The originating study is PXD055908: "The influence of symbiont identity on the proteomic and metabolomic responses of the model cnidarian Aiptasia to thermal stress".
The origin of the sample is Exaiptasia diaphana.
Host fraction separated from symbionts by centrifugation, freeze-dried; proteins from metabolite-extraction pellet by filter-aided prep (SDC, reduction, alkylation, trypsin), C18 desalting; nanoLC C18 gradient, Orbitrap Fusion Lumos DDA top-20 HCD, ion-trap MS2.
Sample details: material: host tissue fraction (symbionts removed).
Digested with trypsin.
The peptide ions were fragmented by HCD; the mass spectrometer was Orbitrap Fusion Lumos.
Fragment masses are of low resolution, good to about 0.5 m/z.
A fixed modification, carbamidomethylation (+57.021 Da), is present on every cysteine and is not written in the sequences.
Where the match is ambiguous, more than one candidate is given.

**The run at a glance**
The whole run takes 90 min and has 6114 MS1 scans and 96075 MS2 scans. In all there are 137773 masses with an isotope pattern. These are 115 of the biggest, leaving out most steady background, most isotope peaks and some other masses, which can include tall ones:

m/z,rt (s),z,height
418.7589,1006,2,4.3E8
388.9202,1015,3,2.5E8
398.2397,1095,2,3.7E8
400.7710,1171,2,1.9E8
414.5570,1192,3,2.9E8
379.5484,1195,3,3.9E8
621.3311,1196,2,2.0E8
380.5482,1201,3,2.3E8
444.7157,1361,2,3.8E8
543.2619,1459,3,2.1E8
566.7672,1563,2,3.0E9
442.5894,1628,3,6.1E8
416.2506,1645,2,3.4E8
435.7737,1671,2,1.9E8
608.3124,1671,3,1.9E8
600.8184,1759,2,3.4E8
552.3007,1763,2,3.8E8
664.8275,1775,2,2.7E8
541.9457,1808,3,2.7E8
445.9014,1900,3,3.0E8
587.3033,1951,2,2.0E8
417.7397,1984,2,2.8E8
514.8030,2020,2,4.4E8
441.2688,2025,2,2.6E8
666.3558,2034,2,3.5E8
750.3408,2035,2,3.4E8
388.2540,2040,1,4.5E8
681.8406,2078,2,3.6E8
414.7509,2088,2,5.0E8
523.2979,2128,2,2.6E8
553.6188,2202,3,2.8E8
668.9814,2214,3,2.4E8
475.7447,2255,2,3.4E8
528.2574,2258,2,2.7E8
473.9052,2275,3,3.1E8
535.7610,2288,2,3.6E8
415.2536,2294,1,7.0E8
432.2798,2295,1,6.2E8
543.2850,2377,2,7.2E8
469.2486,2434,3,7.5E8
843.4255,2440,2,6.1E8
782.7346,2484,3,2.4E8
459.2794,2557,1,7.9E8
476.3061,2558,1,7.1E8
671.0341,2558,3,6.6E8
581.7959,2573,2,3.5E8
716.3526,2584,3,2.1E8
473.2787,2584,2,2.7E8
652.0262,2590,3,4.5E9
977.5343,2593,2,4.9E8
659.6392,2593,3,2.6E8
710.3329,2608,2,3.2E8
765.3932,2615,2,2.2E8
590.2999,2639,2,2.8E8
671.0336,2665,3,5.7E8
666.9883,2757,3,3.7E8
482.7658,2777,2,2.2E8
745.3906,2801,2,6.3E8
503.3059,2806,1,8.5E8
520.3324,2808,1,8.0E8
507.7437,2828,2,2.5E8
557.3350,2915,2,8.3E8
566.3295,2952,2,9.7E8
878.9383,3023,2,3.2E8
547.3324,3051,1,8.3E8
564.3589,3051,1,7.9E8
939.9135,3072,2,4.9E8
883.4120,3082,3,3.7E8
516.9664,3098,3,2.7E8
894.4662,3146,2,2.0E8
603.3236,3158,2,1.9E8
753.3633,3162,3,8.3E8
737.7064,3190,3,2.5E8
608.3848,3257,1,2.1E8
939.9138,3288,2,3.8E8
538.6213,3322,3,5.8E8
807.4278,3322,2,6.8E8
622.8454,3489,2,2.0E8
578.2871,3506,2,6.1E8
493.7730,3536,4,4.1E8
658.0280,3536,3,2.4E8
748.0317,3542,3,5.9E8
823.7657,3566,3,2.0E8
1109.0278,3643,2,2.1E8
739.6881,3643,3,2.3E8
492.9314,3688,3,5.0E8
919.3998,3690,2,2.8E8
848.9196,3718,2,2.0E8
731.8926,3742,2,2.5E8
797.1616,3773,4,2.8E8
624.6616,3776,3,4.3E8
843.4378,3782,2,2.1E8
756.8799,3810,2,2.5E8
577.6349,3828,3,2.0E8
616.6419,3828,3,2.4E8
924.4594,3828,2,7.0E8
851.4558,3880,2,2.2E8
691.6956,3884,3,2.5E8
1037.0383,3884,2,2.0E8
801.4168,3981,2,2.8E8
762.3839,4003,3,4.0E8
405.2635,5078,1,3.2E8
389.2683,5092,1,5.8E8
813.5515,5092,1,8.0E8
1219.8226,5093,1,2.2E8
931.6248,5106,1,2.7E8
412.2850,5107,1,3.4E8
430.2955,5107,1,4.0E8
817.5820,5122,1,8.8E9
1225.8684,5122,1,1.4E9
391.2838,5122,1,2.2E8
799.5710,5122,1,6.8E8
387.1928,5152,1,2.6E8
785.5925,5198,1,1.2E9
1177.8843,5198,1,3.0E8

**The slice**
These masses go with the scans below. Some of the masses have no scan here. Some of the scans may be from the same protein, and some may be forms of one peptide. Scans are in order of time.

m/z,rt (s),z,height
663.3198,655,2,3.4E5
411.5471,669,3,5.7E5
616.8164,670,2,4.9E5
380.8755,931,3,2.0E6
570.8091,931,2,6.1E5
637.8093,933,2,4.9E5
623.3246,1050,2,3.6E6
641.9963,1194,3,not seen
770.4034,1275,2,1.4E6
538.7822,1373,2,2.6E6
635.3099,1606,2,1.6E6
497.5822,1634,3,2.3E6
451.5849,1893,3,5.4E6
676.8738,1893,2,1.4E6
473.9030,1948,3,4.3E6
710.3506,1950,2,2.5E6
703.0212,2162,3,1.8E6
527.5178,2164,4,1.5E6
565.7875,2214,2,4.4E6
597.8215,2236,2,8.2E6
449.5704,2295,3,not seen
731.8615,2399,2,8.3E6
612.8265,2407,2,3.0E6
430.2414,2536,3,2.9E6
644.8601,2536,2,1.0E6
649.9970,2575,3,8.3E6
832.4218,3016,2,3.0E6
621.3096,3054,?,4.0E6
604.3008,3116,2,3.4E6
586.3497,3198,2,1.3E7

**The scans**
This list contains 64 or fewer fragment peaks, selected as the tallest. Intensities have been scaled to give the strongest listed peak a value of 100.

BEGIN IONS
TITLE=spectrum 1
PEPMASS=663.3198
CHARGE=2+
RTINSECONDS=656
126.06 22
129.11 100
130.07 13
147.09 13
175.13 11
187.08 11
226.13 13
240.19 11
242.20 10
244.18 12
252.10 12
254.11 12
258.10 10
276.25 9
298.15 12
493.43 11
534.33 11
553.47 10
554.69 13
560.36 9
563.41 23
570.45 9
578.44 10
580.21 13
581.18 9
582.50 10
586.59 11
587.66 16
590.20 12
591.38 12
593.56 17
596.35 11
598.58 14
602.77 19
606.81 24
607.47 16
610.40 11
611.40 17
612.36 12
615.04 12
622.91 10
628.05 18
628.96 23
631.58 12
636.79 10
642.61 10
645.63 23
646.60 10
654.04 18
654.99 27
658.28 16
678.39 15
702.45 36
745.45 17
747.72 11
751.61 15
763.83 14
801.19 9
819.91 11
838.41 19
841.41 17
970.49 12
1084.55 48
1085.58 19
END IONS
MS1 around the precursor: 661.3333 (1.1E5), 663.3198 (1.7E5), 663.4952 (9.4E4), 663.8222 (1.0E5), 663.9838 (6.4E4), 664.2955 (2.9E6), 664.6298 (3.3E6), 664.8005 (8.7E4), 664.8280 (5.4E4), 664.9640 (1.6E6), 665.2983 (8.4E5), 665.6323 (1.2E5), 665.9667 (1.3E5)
Shortlist:
* IKNEYDSSQNK | confident, 99%
From: Uncharacterized protein (A0A913WWD4)
Explained peaks:
mz,ion
129.11,y1-H2O+
1084.55,y9+
563.41,y5+
1085.58,y9+ 13C
745.45,b6-H2O+
841.41,y7+
678.39,y6+
147.09,y1+
970.49,y8+
244.18,y2-NH3+
242.20,b2+

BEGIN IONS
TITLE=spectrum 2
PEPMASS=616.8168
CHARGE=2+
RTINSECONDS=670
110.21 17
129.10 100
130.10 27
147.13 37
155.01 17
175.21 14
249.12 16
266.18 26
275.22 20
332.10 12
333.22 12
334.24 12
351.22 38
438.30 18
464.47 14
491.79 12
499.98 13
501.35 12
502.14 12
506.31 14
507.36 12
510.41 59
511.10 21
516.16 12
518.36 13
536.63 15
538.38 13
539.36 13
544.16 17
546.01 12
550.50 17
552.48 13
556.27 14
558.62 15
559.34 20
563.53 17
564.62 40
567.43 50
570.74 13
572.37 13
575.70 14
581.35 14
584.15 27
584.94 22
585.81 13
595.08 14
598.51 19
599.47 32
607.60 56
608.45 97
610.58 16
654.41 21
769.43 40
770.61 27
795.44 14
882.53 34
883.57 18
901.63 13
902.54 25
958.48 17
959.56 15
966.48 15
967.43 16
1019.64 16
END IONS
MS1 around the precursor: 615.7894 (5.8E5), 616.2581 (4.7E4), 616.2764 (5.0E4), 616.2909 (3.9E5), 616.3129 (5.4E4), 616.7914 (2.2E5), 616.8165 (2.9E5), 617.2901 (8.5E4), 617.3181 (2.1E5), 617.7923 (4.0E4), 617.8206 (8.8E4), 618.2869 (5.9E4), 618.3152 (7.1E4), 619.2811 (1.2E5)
Shortlist:
* VNHIDSEYKK | confident, 99%
From: Uncharacterized protein (A0A913WWD4)
Explained peaks:
mz,ion
129.10,y1-H2O+
510.41,y8++
607.60,precursor-H2O++
567.43,y4+ or y9++
769.43,y6+
351.22,b3+
147.13,y1+
882.53,y7+
654.41,y5+
275.22,y2+
883.57,y7+ 13C
438.30,y3+
110.21,imm(H)
958.48,b8+
1019.64,y8+
795.44,b7+
334.24,b3-NH3+

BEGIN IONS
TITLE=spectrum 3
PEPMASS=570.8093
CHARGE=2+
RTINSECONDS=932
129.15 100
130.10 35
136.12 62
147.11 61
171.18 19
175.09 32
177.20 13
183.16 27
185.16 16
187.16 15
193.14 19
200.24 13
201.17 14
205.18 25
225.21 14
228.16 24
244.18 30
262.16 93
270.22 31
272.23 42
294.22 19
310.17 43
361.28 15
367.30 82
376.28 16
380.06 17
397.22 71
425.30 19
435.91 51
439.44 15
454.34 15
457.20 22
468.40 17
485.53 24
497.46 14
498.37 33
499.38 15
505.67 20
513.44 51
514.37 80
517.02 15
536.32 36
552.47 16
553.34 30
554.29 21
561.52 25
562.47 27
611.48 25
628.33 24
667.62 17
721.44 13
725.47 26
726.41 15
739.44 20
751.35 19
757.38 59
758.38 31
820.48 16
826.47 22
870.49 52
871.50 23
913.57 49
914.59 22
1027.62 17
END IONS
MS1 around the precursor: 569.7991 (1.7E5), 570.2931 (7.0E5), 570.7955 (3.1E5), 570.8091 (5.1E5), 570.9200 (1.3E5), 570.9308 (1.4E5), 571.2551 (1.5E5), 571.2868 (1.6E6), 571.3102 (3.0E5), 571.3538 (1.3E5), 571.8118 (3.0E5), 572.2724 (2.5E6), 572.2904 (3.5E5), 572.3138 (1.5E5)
Shortlist:
* LNSTNLHVSR | confident, 99%
From: Uncharacterized protein (A0A913WWD4)
Explained peaks:
mz,ion
262.16,y2+
514.37,y9++
913.57,y8+
498.37,y4+
175.09,y1+
725.47,y6+
611.48,y5+
228.16,b2+
914.59,y8+ 13C
826.47,y7+
1027.62,y9+
361.28,y3+
726.41,y6+ 13C
200.24,a2+

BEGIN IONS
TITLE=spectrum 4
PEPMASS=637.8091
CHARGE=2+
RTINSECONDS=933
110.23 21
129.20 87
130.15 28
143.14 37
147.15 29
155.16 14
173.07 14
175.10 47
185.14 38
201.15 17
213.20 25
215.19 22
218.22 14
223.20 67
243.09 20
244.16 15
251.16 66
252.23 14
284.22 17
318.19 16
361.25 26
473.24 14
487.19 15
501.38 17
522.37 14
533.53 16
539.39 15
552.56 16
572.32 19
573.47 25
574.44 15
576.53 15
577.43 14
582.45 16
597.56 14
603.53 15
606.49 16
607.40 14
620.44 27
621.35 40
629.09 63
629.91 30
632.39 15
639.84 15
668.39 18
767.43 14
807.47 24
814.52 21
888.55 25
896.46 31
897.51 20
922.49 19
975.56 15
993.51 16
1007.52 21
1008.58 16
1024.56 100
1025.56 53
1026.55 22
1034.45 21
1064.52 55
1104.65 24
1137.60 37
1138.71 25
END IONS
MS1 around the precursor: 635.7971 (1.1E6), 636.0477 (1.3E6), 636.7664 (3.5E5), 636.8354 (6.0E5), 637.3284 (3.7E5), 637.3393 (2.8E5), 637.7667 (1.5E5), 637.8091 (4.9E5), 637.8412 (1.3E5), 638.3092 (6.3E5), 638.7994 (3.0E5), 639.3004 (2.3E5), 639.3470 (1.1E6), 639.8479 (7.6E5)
Shortlist:
* HLQEVESNYR | confident, 99%
From: Uncharacterized protein (A0A913WWD4)
Explained peaks:
mz,ion
1024.56,y8+
223.20,a2+
251.16,b2+
629.09,precursor-H2O++
1025.56,y8+ 13C
175.10,y1+
1137.60,y9+
896.46,y7+
361.25,b3-H2O+
1138.71,y9+ 13C
1007.52,y8-NH3+
897.51,y7+ 13C
668.39,y5+
1008.58,y8-NH3+ 13C
539.39,y4+
767.43,y6+

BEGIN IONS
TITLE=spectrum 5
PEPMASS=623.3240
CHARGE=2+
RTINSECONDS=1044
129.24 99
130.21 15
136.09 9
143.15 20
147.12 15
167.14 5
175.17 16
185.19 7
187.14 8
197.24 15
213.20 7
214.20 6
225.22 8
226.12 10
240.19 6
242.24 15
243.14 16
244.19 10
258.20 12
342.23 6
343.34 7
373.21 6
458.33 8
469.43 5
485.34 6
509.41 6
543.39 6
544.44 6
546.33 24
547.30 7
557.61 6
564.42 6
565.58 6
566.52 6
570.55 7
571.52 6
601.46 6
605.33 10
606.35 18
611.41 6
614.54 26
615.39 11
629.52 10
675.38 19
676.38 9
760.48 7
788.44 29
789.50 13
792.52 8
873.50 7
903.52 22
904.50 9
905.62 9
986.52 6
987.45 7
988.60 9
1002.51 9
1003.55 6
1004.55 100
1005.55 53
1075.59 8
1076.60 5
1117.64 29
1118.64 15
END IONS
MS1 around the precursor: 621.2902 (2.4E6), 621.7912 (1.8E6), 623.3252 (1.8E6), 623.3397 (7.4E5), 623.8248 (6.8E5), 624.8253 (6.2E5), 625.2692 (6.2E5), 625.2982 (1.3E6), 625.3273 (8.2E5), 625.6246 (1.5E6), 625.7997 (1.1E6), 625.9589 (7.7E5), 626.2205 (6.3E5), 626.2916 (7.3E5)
Shortlist:
* KITDLEGANER | confident, 99%
From: Uncharacterized protein (A0A913WWD4)
Explained peaks:
mz,ion
1004.55,y9+
1005.55,y9+ 13C
1117.64,y10+
788.44,y7+
614.54,precursor-H2O++
546.33,y5+
903.52,y8+
675.38,y6+
175.17,y1+
1118.64,y10+ 13C
242.24,b2+
789.50,y7+ 13C
904.50,y8+ 13C
676.38,y6+ 13C
458.33,b4+
225.22,b2-NH3+
987.45,y9-NH3+
547.30,y5+ 13C
343.34,b3+
986.52,y9-H2O+
543.39,a5+

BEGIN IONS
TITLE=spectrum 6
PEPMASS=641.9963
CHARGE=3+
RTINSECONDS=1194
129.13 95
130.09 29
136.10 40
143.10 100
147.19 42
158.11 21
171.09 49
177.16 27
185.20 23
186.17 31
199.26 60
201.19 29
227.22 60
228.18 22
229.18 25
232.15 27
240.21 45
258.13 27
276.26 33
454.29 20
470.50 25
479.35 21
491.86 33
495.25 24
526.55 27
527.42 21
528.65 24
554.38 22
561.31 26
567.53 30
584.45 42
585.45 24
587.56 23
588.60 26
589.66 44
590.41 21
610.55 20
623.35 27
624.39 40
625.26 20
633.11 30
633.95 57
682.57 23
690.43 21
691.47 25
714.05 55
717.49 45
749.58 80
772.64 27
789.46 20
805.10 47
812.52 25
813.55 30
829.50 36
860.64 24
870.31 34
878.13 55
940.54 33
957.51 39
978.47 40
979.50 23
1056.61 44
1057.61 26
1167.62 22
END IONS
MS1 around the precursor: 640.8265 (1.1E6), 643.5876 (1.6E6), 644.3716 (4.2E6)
Shortlist:
* NADLEHKVEVVEGDKNK | fairly confident, 90%
From: Uncharacterized protein (A0A913WWD4)
Explained peaks:
mz,ion
129.13,y1-H2O+
147.19,y1+
870.31,y15++
186.17,b2+
623.35,y11++
561.31,y5+
691.47,y12++
812.52,y14++
682.57,b12++ or y12-H2O++
690.43,y6+
158.11,a2+
789.46,y7+
454.29,b8++

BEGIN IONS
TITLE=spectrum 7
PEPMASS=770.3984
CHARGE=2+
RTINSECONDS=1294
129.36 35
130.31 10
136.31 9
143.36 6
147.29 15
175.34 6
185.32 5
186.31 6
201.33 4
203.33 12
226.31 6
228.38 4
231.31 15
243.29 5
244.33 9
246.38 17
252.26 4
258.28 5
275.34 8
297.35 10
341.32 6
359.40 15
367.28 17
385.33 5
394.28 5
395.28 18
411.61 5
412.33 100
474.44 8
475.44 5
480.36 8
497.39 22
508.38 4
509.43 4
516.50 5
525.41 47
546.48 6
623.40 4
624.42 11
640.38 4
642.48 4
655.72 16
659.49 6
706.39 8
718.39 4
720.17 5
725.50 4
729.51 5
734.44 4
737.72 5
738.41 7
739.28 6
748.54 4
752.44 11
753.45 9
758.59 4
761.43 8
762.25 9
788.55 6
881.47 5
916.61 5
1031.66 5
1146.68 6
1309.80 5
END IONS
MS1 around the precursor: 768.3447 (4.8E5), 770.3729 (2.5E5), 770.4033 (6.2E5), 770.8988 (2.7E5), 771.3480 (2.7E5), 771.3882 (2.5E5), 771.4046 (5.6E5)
Shortlist:
* TEYDDKEIASLKK | confident, 99%
From: Uncharacterized protein (A0A913WWD4)
Explained peaks:
mz,ion
129.36,y1-H2O+ or y2-H2O++
655.72,y11++
147.29,y1+
231.31,b2+
203.33,a2+
752.44,b6+
624.42,b5+
136.31,imm(Y)
275.34,y2+
788.55,y7+
546.48,y5+
1309.80,y11+
720.17,y12++
881.47,b7+
394.28,b3+
258.28,y2-NH3+
475.44,y4+
1031.66,y9+
516.50,y9++
642.48,y6-NH3+
734.44,b6-H2O+

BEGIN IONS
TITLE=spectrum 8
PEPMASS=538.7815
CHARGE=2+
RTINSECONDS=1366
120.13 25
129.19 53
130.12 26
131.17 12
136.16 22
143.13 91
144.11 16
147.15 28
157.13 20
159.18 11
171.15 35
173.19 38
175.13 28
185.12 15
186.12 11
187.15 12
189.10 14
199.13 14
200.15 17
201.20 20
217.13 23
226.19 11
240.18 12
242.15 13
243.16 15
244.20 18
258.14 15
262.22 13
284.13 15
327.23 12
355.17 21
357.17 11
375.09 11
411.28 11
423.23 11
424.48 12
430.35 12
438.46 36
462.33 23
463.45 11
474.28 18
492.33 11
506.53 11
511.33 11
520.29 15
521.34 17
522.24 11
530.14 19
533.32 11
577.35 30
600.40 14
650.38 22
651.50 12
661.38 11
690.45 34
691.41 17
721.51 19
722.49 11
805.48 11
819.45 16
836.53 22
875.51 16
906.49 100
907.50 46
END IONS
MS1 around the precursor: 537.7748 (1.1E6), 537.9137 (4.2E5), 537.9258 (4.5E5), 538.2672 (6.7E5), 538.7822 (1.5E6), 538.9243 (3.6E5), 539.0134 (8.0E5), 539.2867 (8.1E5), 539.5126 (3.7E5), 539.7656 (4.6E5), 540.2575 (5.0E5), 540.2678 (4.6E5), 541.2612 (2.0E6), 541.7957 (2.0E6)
Shortlist:
* AVSELDTVSR | fairly confident, 95%
From: Uncharacterized protein (A0A913WWD4)
Explained peaks:
mz,ion
906.49,y8+
143.13,a2+
907.50,y8+ 13C
171.15,b2+
690.45,y6+
577.35,y5+
175.13,y1+
462.33,y4+
157.13,y1-H2O+
244.20,y2-H2O+
691.41,y6+ 13C
819.45,y7+
258.14,b3+
262.22,y2+
240.18,b3-H2O+

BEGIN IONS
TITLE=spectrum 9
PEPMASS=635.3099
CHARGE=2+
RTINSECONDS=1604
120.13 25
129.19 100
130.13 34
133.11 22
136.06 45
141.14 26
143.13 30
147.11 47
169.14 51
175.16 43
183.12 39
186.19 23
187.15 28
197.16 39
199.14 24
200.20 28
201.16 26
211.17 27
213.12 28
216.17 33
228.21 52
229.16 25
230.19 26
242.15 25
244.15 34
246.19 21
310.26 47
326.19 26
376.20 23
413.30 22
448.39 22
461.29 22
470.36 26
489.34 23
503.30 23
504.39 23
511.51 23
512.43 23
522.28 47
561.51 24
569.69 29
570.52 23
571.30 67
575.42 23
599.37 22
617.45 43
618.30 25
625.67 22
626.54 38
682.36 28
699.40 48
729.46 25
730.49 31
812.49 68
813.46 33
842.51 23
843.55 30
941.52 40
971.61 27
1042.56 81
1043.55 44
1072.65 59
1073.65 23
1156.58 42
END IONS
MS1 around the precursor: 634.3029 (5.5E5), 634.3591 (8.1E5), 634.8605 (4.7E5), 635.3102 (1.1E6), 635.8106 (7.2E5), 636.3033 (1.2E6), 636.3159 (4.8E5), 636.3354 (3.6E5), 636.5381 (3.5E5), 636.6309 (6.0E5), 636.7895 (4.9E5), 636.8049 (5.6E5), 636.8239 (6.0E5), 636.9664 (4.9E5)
Shortlist:
* INTELQTCYK | confident, 99%
From: Uncharacterized protein (A0A913WWD4)
Explained peaks:
mz,ion
129.19,y1-H2O+
1042.56,y8+
812.49,y6+
571.30,y4+
228.21,b2+
699.40,y5+
147.11,y1+
310.26,y2+
136.06,imm(Y)
1043.55,y8+ 13C
1156.58,y9+
941.52,y7+
626.54,precursor-H2O++
813.46,y6+ 13C
682.36,b6-NH3+ or y5-NH3+
200.20,a2+
211.17,b2-NH3+
470.36,y3+

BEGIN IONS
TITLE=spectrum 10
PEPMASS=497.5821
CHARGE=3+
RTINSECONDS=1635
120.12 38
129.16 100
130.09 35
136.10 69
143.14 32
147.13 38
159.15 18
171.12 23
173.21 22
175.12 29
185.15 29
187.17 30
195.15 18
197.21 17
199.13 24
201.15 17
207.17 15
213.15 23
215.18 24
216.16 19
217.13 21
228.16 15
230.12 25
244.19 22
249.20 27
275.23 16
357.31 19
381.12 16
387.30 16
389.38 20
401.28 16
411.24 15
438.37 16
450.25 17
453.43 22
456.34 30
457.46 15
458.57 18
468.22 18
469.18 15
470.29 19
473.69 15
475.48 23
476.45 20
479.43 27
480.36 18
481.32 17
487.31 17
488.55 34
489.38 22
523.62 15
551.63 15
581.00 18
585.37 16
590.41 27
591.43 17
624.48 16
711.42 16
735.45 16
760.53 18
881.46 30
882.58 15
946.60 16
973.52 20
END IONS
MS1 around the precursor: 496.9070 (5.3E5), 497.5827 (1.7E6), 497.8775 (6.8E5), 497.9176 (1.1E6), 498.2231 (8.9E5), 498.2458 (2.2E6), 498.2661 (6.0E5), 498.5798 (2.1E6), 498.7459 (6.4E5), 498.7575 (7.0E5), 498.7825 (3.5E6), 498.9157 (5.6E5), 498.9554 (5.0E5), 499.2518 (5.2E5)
Shortlist:
* DNTDVADGLDTVKK | confident, 99%
From: Uncharacterized protein (A0A913WWD4)
Explained peaks:
mz,ion
129.16,y1-H2O+
147.13,y1+
590.41,y5+
230.12,b2+
475.48,y4+
357.31,y3-NH3+ or b7-H2O++
760.53,y7+
581.00,y11++
946.60,y9+
438.37,y8++
275.23,y2+
381.12,y7++
523.62,y10++

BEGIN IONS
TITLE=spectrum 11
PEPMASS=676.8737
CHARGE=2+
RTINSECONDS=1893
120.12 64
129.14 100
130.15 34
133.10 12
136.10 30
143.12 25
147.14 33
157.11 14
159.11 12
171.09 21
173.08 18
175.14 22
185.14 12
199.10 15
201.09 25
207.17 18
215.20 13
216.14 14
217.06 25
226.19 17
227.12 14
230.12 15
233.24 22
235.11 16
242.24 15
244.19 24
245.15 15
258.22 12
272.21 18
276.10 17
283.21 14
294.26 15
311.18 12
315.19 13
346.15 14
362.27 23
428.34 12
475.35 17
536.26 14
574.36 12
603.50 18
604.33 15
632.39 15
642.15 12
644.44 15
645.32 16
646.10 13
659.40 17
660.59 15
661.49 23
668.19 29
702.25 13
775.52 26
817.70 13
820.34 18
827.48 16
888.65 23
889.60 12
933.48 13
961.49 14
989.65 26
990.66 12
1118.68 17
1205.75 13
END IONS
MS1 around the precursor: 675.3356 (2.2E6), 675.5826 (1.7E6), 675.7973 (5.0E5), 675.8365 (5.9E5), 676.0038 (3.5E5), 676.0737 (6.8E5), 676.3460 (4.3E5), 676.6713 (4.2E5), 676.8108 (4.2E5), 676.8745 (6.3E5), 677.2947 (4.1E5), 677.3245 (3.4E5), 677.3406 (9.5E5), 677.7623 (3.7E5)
Shortlist:
* FSETLNSVISKK | confident, 99%
From: Uncharacterized protein (A0A913WWD4)
Explained peaks:
mz,ion
129.14,y1-H2O+
147.14,y1+
668.19,precursor-H2O++
989.65,y9+
775.52,y7+
217.06,b2-H2O+
888.65,y8+
362.27,y3+
661.49,y6+
603.50,y11++
207.17,a2+
475.35,y4+
1118.68,y10+
235.11,b2+
644.44,y6-NH3+
346.15,b3-H2O+
1205.75,y11+
574.36,y5+
990.66,y9+ 13C
889.60,y8+ 13C
258.22,y2-NH3+

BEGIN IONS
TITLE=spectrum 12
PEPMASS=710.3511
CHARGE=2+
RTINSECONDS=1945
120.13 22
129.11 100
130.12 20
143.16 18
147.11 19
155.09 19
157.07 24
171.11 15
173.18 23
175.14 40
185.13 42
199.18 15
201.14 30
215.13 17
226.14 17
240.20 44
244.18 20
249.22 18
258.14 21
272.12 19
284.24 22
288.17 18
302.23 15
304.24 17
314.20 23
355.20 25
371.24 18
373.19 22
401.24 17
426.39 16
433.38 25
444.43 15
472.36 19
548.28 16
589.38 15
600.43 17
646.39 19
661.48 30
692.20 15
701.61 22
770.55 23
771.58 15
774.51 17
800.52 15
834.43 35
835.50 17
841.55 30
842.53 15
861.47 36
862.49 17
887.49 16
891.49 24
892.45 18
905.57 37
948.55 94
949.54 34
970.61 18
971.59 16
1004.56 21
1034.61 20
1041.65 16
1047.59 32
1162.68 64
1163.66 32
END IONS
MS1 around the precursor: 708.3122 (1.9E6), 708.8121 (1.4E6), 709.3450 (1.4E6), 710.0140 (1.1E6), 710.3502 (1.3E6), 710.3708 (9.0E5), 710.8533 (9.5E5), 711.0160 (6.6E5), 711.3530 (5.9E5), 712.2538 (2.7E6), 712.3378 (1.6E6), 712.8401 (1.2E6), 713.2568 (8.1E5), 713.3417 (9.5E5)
Shortlist:
* EKDVSSLLDEER | confident, 99%
From: Uncharacterized protein (A0A913WWD4)
Explained peaks:
mz,ion
948.55,y8+
1162.68,y10+
240.20,b2-H2O+
175.14,y1+
861.47,y7+
949.54,y8+ 13C
1047.59,y9+
1163.66,y10+ 13C
661.48,y5+
433.38,y3+
355.20,b3-H2O+
701.61,precursor-H2O++
373.19,b3+
258.14,b2+
646.39,b6+
472.36,b4+
970.61,b9-NH3+
862.49,y7+ 13C
774.51,y6+
304.24,y2+
548.28,y4+

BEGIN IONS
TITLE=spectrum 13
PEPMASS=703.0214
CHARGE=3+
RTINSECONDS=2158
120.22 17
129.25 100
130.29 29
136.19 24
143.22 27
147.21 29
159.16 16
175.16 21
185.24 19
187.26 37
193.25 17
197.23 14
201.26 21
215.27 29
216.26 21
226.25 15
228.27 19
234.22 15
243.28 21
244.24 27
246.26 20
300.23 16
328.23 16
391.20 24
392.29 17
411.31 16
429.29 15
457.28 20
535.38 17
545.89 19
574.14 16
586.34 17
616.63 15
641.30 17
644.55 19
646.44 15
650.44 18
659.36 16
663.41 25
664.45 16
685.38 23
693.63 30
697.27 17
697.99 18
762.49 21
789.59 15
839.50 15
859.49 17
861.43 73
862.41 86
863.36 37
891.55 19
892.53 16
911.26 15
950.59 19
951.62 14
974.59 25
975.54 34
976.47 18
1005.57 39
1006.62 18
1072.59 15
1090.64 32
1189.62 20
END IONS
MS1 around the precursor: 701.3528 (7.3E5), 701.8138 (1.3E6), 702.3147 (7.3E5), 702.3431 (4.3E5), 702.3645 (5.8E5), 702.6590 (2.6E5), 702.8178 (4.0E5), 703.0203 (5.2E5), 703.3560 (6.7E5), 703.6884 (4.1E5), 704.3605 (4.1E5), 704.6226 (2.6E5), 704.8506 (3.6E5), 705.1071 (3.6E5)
Shortlist:
* ASQDKESDLKNEVQSLTSK | confident, 99%
From: Uncharacterized protein (A0A913WWD4)
Explained peaks:
mz,ion
129.25,y1-H2O+
861.43,b8+
1005.57,y9+
147.21,y1+
663.41,y6+
974.59,b9+
762.49,y7+
891.55,y8+
1006.62,y9+ 13C
697.27,precursor-H2O+++
641.30,b6-H2O+
535.38,y5+
659.36,b6+
159.16,b2+
646.44,y6-NH3+
789.59,y14++
234.22,y2+
911.26,y16++

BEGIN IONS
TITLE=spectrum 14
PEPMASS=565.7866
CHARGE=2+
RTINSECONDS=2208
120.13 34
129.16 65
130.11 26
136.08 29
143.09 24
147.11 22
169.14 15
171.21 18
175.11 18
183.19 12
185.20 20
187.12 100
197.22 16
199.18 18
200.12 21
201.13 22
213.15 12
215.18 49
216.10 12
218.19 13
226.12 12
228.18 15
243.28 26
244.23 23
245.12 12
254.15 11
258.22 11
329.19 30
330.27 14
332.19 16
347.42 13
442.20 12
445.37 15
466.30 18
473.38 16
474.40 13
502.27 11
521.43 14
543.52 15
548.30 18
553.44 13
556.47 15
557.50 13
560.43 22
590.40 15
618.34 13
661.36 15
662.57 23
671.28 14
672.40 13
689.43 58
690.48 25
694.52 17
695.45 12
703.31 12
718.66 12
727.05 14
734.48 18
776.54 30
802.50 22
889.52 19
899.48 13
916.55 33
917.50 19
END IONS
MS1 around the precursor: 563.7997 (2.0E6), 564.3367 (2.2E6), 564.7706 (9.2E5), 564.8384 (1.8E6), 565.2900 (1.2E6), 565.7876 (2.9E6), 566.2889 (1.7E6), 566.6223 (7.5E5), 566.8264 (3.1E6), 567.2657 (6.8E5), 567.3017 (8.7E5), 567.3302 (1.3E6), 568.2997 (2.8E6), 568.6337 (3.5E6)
Shortlist:
* DVNIEDLNAK | confident, 99%
From: Uncharacterized protein (A0A913WWD4)
Explained peaks:
mz,ion
187.12,a2+
129.16,y1-H2O+
689.43,y6+
215.18,b2+
916.55,y8+
329.19,b3+
690.48,y6+ 13C
560.43,y5+
147.11,y1+
802.50,y7+
917.50,y8+ 13C
332.19,y3+
197.22,b2-H2O+
445.37,y4+
899.48,y8-NH3+
218.19,y2+
442.20,b4+

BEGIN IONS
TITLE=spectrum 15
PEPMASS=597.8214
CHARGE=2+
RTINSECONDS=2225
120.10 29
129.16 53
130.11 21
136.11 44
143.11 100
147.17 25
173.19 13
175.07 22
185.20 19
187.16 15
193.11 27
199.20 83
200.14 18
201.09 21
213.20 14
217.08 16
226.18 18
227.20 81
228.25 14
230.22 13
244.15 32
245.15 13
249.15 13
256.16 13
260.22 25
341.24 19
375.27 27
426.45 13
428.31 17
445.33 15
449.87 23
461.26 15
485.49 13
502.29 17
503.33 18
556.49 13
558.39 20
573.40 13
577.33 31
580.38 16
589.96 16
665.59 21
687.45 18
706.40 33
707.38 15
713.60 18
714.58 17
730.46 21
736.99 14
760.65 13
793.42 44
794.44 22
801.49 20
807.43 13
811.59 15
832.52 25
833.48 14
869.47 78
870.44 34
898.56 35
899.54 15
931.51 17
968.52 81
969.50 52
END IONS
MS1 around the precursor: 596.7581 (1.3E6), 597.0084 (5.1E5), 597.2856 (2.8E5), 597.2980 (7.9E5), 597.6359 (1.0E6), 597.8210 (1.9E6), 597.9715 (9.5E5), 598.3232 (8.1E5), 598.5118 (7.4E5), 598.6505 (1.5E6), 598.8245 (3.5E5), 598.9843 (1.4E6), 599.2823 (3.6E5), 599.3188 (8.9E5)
Shortlist:
* ILVYESDISR | fairly confident, 90%
From: Uncharacterized protein (A0A913WWD4)
Explained peaks:
mz,ion
199.20,a2+
227.20,b2+
968.52,y8+
869.47,y7+
969.50,y8+ 13C
136.11,imm(Y)
870.44,y7+ 13C
706.40,y6+
244.15,y2-H2O+
577.33,y5+
375.27,y3+
175.07,y1+
687.45,b6-H2O+
461.26,a4+
707.38,y6+ 13C

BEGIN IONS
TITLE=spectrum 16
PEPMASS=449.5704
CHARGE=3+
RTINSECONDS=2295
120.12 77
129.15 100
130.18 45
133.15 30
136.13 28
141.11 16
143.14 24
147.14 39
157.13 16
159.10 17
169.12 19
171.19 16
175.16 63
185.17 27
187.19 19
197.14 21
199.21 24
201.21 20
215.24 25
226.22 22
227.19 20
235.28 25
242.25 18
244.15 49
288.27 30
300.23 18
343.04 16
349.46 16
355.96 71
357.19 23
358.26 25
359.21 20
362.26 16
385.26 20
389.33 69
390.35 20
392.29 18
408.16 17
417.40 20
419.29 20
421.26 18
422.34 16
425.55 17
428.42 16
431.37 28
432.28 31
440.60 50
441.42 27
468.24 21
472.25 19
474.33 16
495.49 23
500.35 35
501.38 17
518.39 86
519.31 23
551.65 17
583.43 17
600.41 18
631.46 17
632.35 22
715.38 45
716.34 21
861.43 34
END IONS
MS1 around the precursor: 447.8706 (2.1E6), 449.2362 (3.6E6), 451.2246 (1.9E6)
Shortlist:
* DQLKDDIETLR selected as M+1 | confident, 99%
From: Uncharacterized protein (A0A913WWD4)
Explained peaks:
mz,ion
518.39,y4+
389.33,y3+
175.16,y1+
244.15,b2+
715.38,b6+
500.35,y4-H2O+
861.43,y7+
288.27,y2+
431.37,y7++
358.26,b6++
519.31,y4+ 13C
495.49,y8++
716.34,b6+ 13C
468.24,b4-NH3+
390.35,y3+ 13C
600.41,b5+
631.46,y5+
157.13,y1-H2O+

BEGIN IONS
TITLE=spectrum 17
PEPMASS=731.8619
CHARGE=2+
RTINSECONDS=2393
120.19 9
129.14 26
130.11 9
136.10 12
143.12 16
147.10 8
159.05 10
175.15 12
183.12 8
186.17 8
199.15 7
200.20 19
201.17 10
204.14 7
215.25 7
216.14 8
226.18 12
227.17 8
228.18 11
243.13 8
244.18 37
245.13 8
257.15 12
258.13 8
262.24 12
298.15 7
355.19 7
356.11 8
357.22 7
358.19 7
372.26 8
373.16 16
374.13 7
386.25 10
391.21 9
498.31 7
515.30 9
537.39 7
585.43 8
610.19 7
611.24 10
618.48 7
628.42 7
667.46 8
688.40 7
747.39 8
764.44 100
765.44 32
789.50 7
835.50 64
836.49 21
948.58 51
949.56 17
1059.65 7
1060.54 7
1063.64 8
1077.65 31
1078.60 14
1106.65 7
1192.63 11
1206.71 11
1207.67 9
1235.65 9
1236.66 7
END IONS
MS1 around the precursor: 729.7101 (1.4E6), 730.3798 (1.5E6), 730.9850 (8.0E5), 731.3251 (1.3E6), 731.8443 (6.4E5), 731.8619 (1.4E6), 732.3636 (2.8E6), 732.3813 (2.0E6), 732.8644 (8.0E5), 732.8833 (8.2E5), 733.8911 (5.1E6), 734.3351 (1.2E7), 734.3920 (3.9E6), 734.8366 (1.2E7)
Shortlist:
* AANEELAPLYESR | confident, 99%
From: Uncharacterized protein (A0A913WWD4)
Explained peaks:
mz,ion
764.44,y6+
835.50,y7+
948.58,y8+
244.18,y2-H2O+
765.44,y6+ 13C
1077.65,y9+
836.49,y7+ 13C
949.56,y8+ 13C
373.16,y3-H2O+
143.12,b2+
1078.60,y9+ 13C
175.15,y1+
257.15,b3+
136.10,imm(Y)
262.24,y2+
1206.71,y10+
386.25,b4+
611.24,b6-NH3+
391.21,y3+
515.30,b5+
1207.67,y10+ 13C
747.39,y6-NH3+
667.46,y5+
1059.65,y9-H2O+
358.19,a4+
628.42,b6+
498.31,b5-NH3+
537.39,y4-NH3+

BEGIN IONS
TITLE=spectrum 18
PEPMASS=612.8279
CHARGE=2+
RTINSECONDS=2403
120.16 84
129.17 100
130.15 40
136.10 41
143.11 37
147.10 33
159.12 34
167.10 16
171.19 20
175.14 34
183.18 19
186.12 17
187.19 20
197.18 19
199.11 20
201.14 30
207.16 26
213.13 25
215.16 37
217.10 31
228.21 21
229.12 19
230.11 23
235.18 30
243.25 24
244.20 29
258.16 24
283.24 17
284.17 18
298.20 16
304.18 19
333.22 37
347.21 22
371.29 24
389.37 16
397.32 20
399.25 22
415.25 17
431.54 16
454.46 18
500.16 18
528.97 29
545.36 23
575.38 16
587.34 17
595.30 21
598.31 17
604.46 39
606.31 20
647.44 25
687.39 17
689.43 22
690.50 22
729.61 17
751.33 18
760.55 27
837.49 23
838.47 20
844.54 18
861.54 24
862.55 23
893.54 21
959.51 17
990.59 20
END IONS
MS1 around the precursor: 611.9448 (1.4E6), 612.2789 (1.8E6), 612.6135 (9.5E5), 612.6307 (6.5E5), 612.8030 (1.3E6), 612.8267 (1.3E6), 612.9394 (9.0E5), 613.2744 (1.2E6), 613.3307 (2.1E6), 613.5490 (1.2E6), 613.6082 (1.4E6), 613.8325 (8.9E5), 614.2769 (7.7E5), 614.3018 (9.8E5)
Compared with scan 11, this peptide measures about 128.09 Da lighter. Recurring here: that scan's b2+ and y1+. Moved by the same mass: that scan's y4+ to 347.21 (y3+ here), y7+ to 647.44 (y6+ here), y8+ to 760.55 (y7+ here), y9+ to 861.54 (y8+ here), y10+ to 990.59 (y9+ here).
Shortlist:
* FSETLNSVISK | confident, 98%
From: Uncharacterized protein (A0A913WWD4)
Explained peaks:
mz,ion
129.17,y1-H2O+
147.10,y1+
235.18,b2+
760.55,y7+
207.16,a2+
647.44,y6+
861.54,y8+
347.21,y3+
990.59,y9+
844.54,y8-NH3+
431.54,y8++

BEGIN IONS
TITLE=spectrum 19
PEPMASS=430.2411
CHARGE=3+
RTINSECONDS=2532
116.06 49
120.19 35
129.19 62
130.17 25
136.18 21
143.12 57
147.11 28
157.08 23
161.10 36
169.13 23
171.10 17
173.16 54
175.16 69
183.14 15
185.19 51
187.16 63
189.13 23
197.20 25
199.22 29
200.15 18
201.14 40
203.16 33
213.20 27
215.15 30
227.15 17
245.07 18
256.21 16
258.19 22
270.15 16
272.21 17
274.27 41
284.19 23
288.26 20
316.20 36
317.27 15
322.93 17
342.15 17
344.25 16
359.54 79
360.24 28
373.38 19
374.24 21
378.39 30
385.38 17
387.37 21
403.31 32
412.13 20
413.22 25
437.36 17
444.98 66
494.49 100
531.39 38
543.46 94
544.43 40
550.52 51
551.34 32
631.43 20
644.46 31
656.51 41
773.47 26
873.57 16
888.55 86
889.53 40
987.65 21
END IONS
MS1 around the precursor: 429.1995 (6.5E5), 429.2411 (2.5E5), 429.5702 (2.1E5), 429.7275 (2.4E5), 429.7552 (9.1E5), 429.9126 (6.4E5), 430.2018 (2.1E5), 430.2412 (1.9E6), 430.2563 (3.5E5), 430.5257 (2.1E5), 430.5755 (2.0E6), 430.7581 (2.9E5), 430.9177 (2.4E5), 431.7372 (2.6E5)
Shortlist:
* STIVDELKEVR | confident, 99%
From: Uncharacterized protein (A0A913WWD4)
Explained peaks:
mz,ion
494.49,y8++
888.55,y7+
175.16,y1+
444.98,y7++
274.27,y2+
889.53,y7+ 13C
531.39,y4+
161.10,a2+
403.31,y3+
644.46,y5+
773.47,y6+
189.13,b2+
284.19,b3-H2O+
387.37,y6++
987.65,y8+
171.10,b2-H2O+
322.93,y5++
256.21,y2-H2O+

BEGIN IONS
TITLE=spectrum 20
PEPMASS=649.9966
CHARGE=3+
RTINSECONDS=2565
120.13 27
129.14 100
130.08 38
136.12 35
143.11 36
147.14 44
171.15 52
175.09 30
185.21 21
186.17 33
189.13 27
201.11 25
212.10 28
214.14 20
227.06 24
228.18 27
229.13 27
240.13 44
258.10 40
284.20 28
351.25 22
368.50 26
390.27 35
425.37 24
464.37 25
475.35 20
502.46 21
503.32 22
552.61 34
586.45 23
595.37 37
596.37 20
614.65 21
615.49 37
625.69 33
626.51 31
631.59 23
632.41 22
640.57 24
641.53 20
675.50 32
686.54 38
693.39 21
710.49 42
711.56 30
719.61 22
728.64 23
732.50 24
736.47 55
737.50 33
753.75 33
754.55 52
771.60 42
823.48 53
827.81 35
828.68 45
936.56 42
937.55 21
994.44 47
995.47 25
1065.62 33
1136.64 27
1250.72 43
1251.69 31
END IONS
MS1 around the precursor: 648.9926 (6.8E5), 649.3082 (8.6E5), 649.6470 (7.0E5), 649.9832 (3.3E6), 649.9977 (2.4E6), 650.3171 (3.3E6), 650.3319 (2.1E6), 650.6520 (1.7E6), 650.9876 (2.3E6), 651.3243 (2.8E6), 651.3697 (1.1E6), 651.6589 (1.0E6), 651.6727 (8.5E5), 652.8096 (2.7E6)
Shortlist:
* EQLNNVNAELLDYKER | confident, 99%
From: Uncharacterized protein (A0A913WWD4)
Explained peaks:
mz,ion
823.48,y6+
240.13,b2-H2O+
1250.72,y10+
710.49,y5+
936.56,y7+
258.10,b2+
595.37,y4+
136.12,imm(Y)
625.69,y10++
1065.62,y8+
675.50,y11++
1251.69,y10+ 13C
175.09,y1+
1136.64,y9+
732.50,y12++
693.39,y5-NH3+
937.55,y7+ 13C

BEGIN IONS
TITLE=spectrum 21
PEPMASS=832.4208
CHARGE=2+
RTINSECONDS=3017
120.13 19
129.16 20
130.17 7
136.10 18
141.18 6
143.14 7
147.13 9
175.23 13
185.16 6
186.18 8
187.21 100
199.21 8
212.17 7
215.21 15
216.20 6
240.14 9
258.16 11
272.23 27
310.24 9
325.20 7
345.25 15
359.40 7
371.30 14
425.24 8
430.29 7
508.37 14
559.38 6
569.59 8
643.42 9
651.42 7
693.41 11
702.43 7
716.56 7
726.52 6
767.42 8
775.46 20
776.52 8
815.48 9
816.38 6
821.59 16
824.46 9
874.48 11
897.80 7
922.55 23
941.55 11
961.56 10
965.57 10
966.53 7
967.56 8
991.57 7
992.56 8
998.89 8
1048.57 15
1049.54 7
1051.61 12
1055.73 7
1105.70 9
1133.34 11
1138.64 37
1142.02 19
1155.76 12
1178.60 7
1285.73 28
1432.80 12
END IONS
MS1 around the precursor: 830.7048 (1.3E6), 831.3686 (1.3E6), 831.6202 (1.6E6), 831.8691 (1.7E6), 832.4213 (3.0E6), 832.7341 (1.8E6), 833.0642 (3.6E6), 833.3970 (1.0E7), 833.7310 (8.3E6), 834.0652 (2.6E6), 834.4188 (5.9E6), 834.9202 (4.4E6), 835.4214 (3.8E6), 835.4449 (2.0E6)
Shortlist:
* EQLNNVNAELLDYK selected as M+1 | fairly confident, 90%
From: Uncharacterized protein (A0A913WWD4)
Explained peaks:
mz,ion
129.16,y1-H2O+
136.10,imm(Y)
371.30,b3+
258.16,b2+
965.57,y8+
310.24,y2+
147.13,y1+
240.14,b2-H2O+
767.42,y13++
425.24,y3+
966.53,y8+ 13C
651.42,y5+
1178.60,y10+

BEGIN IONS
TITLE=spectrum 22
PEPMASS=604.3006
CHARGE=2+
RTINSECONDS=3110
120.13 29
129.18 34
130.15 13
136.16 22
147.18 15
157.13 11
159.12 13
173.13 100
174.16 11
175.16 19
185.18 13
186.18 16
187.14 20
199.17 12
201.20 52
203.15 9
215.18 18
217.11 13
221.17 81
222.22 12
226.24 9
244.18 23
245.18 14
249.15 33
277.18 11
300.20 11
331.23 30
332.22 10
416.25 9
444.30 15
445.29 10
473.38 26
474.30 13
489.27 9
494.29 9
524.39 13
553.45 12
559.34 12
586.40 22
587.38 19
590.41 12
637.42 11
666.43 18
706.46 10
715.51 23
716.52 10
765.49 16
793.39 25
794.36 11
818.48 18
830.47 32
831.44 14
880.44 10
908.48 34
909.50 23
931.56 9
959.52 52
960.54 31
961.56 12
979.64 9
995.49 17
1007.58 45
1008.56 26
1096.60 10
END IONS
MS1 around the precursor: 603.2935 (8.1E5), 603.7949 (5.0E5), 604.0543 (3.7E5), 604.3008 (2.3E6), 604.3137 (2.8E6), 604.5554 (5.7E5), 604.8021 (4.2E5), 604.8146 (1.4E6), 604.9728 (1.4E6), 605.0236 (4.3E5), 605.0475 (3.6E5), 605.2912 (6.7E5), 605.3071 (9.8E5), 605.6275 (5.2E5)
Shortlist:
* TFEDEIANLR | confident, 99%
From: Uncharacterized protein (A0A913WWD4)
Explained peaks:
mz,ion
221.17,a2+
959.52,y8+
249.15,b2+
830.47,y7+
960.54,y8+ 13C
120.13,imm(F)
473.38,y4+
715.51,y6+
586.40,y5+
175.16,y1+
831.44,y7+ 13C
157.13,y1-H2O+
716.52,y6+ 13C

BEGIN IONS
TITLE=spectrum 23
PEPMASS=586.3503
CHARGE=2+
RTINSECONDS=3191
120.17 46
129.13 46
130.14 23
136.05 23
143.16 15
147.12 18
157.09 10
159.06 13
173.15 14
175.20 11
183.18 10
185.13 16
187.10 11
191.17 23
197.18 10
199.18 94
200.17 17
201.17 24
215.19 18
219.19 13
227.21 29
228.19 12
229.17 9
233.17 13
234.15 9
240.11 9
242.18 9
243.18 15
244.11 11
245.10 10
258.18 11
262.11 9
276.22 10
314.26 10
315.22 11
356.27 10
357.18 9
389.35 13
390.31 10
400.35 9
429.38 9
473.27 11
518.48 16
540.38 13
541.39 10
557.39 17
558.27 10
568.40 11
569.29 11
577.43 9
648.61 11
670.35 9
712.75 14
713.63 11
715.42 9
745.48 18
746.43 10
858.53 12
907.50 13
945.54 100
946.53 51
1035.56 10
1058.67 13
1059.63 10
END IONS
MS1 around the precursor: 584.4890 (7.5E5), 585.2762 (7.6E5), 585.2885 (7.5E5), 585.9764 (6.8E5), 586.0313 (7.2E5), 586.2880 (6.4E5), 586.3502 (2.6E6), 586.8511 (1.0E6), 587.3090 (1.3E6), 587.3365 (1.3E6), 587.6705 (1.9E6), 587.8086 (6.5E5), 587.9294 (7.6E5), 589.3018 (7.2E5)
Shortlist:
* IISLNLEIEK | confident, 99%
From: Uncharacterized protein (A0A913WWD4)
Explained peaks:
mz,ion
945.54,y8+
199.18,a2+
946.53,y8+ 13C
129.13,y1-H2O+
227.21,b2+
147.12,y1+
745.48,y6+
518.48,y4+
389.35,y3+
1058.67,y9+
858.53,y7+
473.27,y8++
258.18,y2-H2O+
1059.63,y9+ 13C
276.22,y2+
746.43,y6+ 13C
314.26,b3+
577.43,precursor-H2O++

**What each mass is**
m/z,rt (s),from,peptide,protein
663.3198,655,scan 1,IKNEYDSSQNK,Uncharacterized protein (A0A913WWD4)
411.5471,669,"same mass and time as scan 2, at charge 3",VNHIDSEYKK,Uncharacterized protein (A0A913WWD4)
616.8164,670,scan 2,VNHIDSEYKK,Uncharacterized protein (A0A913WWD4)
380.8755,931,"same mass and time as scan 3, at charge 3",LNSTNLHVSR,Uncharacterized protein (A0A913WWD4)
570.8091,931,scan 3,LNSTNLHVSR,Uncharacterized protein (A0A913WWD4)
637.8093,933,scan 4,HLQEVESNYR,Uncharacterized protein (A0A913WWD4)
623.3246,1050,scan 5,KITDLEGANER,Uncharacterized protein (A0A913WWD4)
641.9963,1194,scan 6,NADLEHKVEVVEGDKNK,Uncharacterized protein (A0A913WWD4)
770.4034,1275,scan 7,TEYDDKEIASLKK,Uncharacterized protein (A0A913WWD4)
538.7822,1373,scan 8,AVSELDTVSR,Uncharacterized protein (A0A913WWD4)
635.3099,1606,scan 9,INTELQTCYK,Uncharacterized protein (A0A913WWD4)
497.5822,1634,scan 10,DNTDVADGLDTVKK,Uncharacterized protein (A0A913WWD4)
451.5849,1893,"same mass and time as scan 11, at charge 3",FSETLNSVISKK,Uncharacterized protein (A0A913WWD4)
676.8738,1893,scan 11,FSETLNSVISKK,Uncharacterized protein (A0A913WWD4)
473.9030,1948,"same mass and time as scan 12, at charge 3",EKDVSSLLDEER,Uncharacterized protein (A0A913WWD4)
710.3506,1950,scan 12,EKDVSSLLDEER,Uncharacterized protein (A0A913WWD4)
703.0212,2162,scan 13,ASQDKESDLKNEVQSLTSK,Uncharacterized protein (A0A913WWD4)
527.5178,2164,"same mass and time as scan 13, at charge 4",ASQDKESDLKNEVQSLTSK,Uncharacterized protein (A0A913WWD4)
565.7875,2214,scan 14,DVNIEDLNAK,Uncharacterized protein (A0A913WWD4)
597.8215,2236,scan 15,ILVYESDISR,Uncharacterized protein (A0A913WWD4)
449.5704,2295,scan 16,DQLKDDIETLR selected as M+1,Uncharacterized protein (A0A913WWD4)
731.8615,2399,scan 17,AANEELAPLYESR,Uncharacterized protein (A0A913WWD4)
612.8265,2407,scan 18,FSETLNSVISK,Uncharacterized protein (A0A913WWD4)
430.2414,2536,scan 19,STIVDELKEVR,Uncharacterized protein (A0A913WWD4)
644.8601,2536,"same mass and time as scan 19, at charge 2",STIVDELKEVR,Uncharacterized protein (A0A913WWD4)
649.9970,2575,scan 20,EQLNNVNAELLDYKER,Uncharacterized protein (A0A913WWD4)
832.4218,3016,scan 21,EQLNNVNAELLDYK selected as M+1,Uncharacterized protein (A0A913WWD4)
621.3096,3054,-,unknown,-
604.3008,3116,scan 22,TFEDEIANLR,Uncharacterized protein (A0A913WWD4)
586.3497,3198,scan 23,IISLNLEIEK,Uncharacterized protein (A0A913WWD4)

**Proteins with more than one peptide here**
- Scans 1, 2, 3, 4, 5, 6, 7, 8, 9, 10, 11, 12, 13, 14, 15, 16, 17, 18, 19, 20, 21, 22 and 23: 23 peptides of Uncharacterized protein (A0A913WWD4). These scans cover residues 628-637, 646-655, 745-754, 839-850, 895-904, 970-985, 999-1010, 1106-1116, 1193-1202, 1237-1265, 1283-1293, 1319-1331, 1441-1451, 1613-1622, 1643-1655, 1658-1667, 1726-1739, 1826-1836, 1883-1892 and 1923-1939 of its 3661 residues.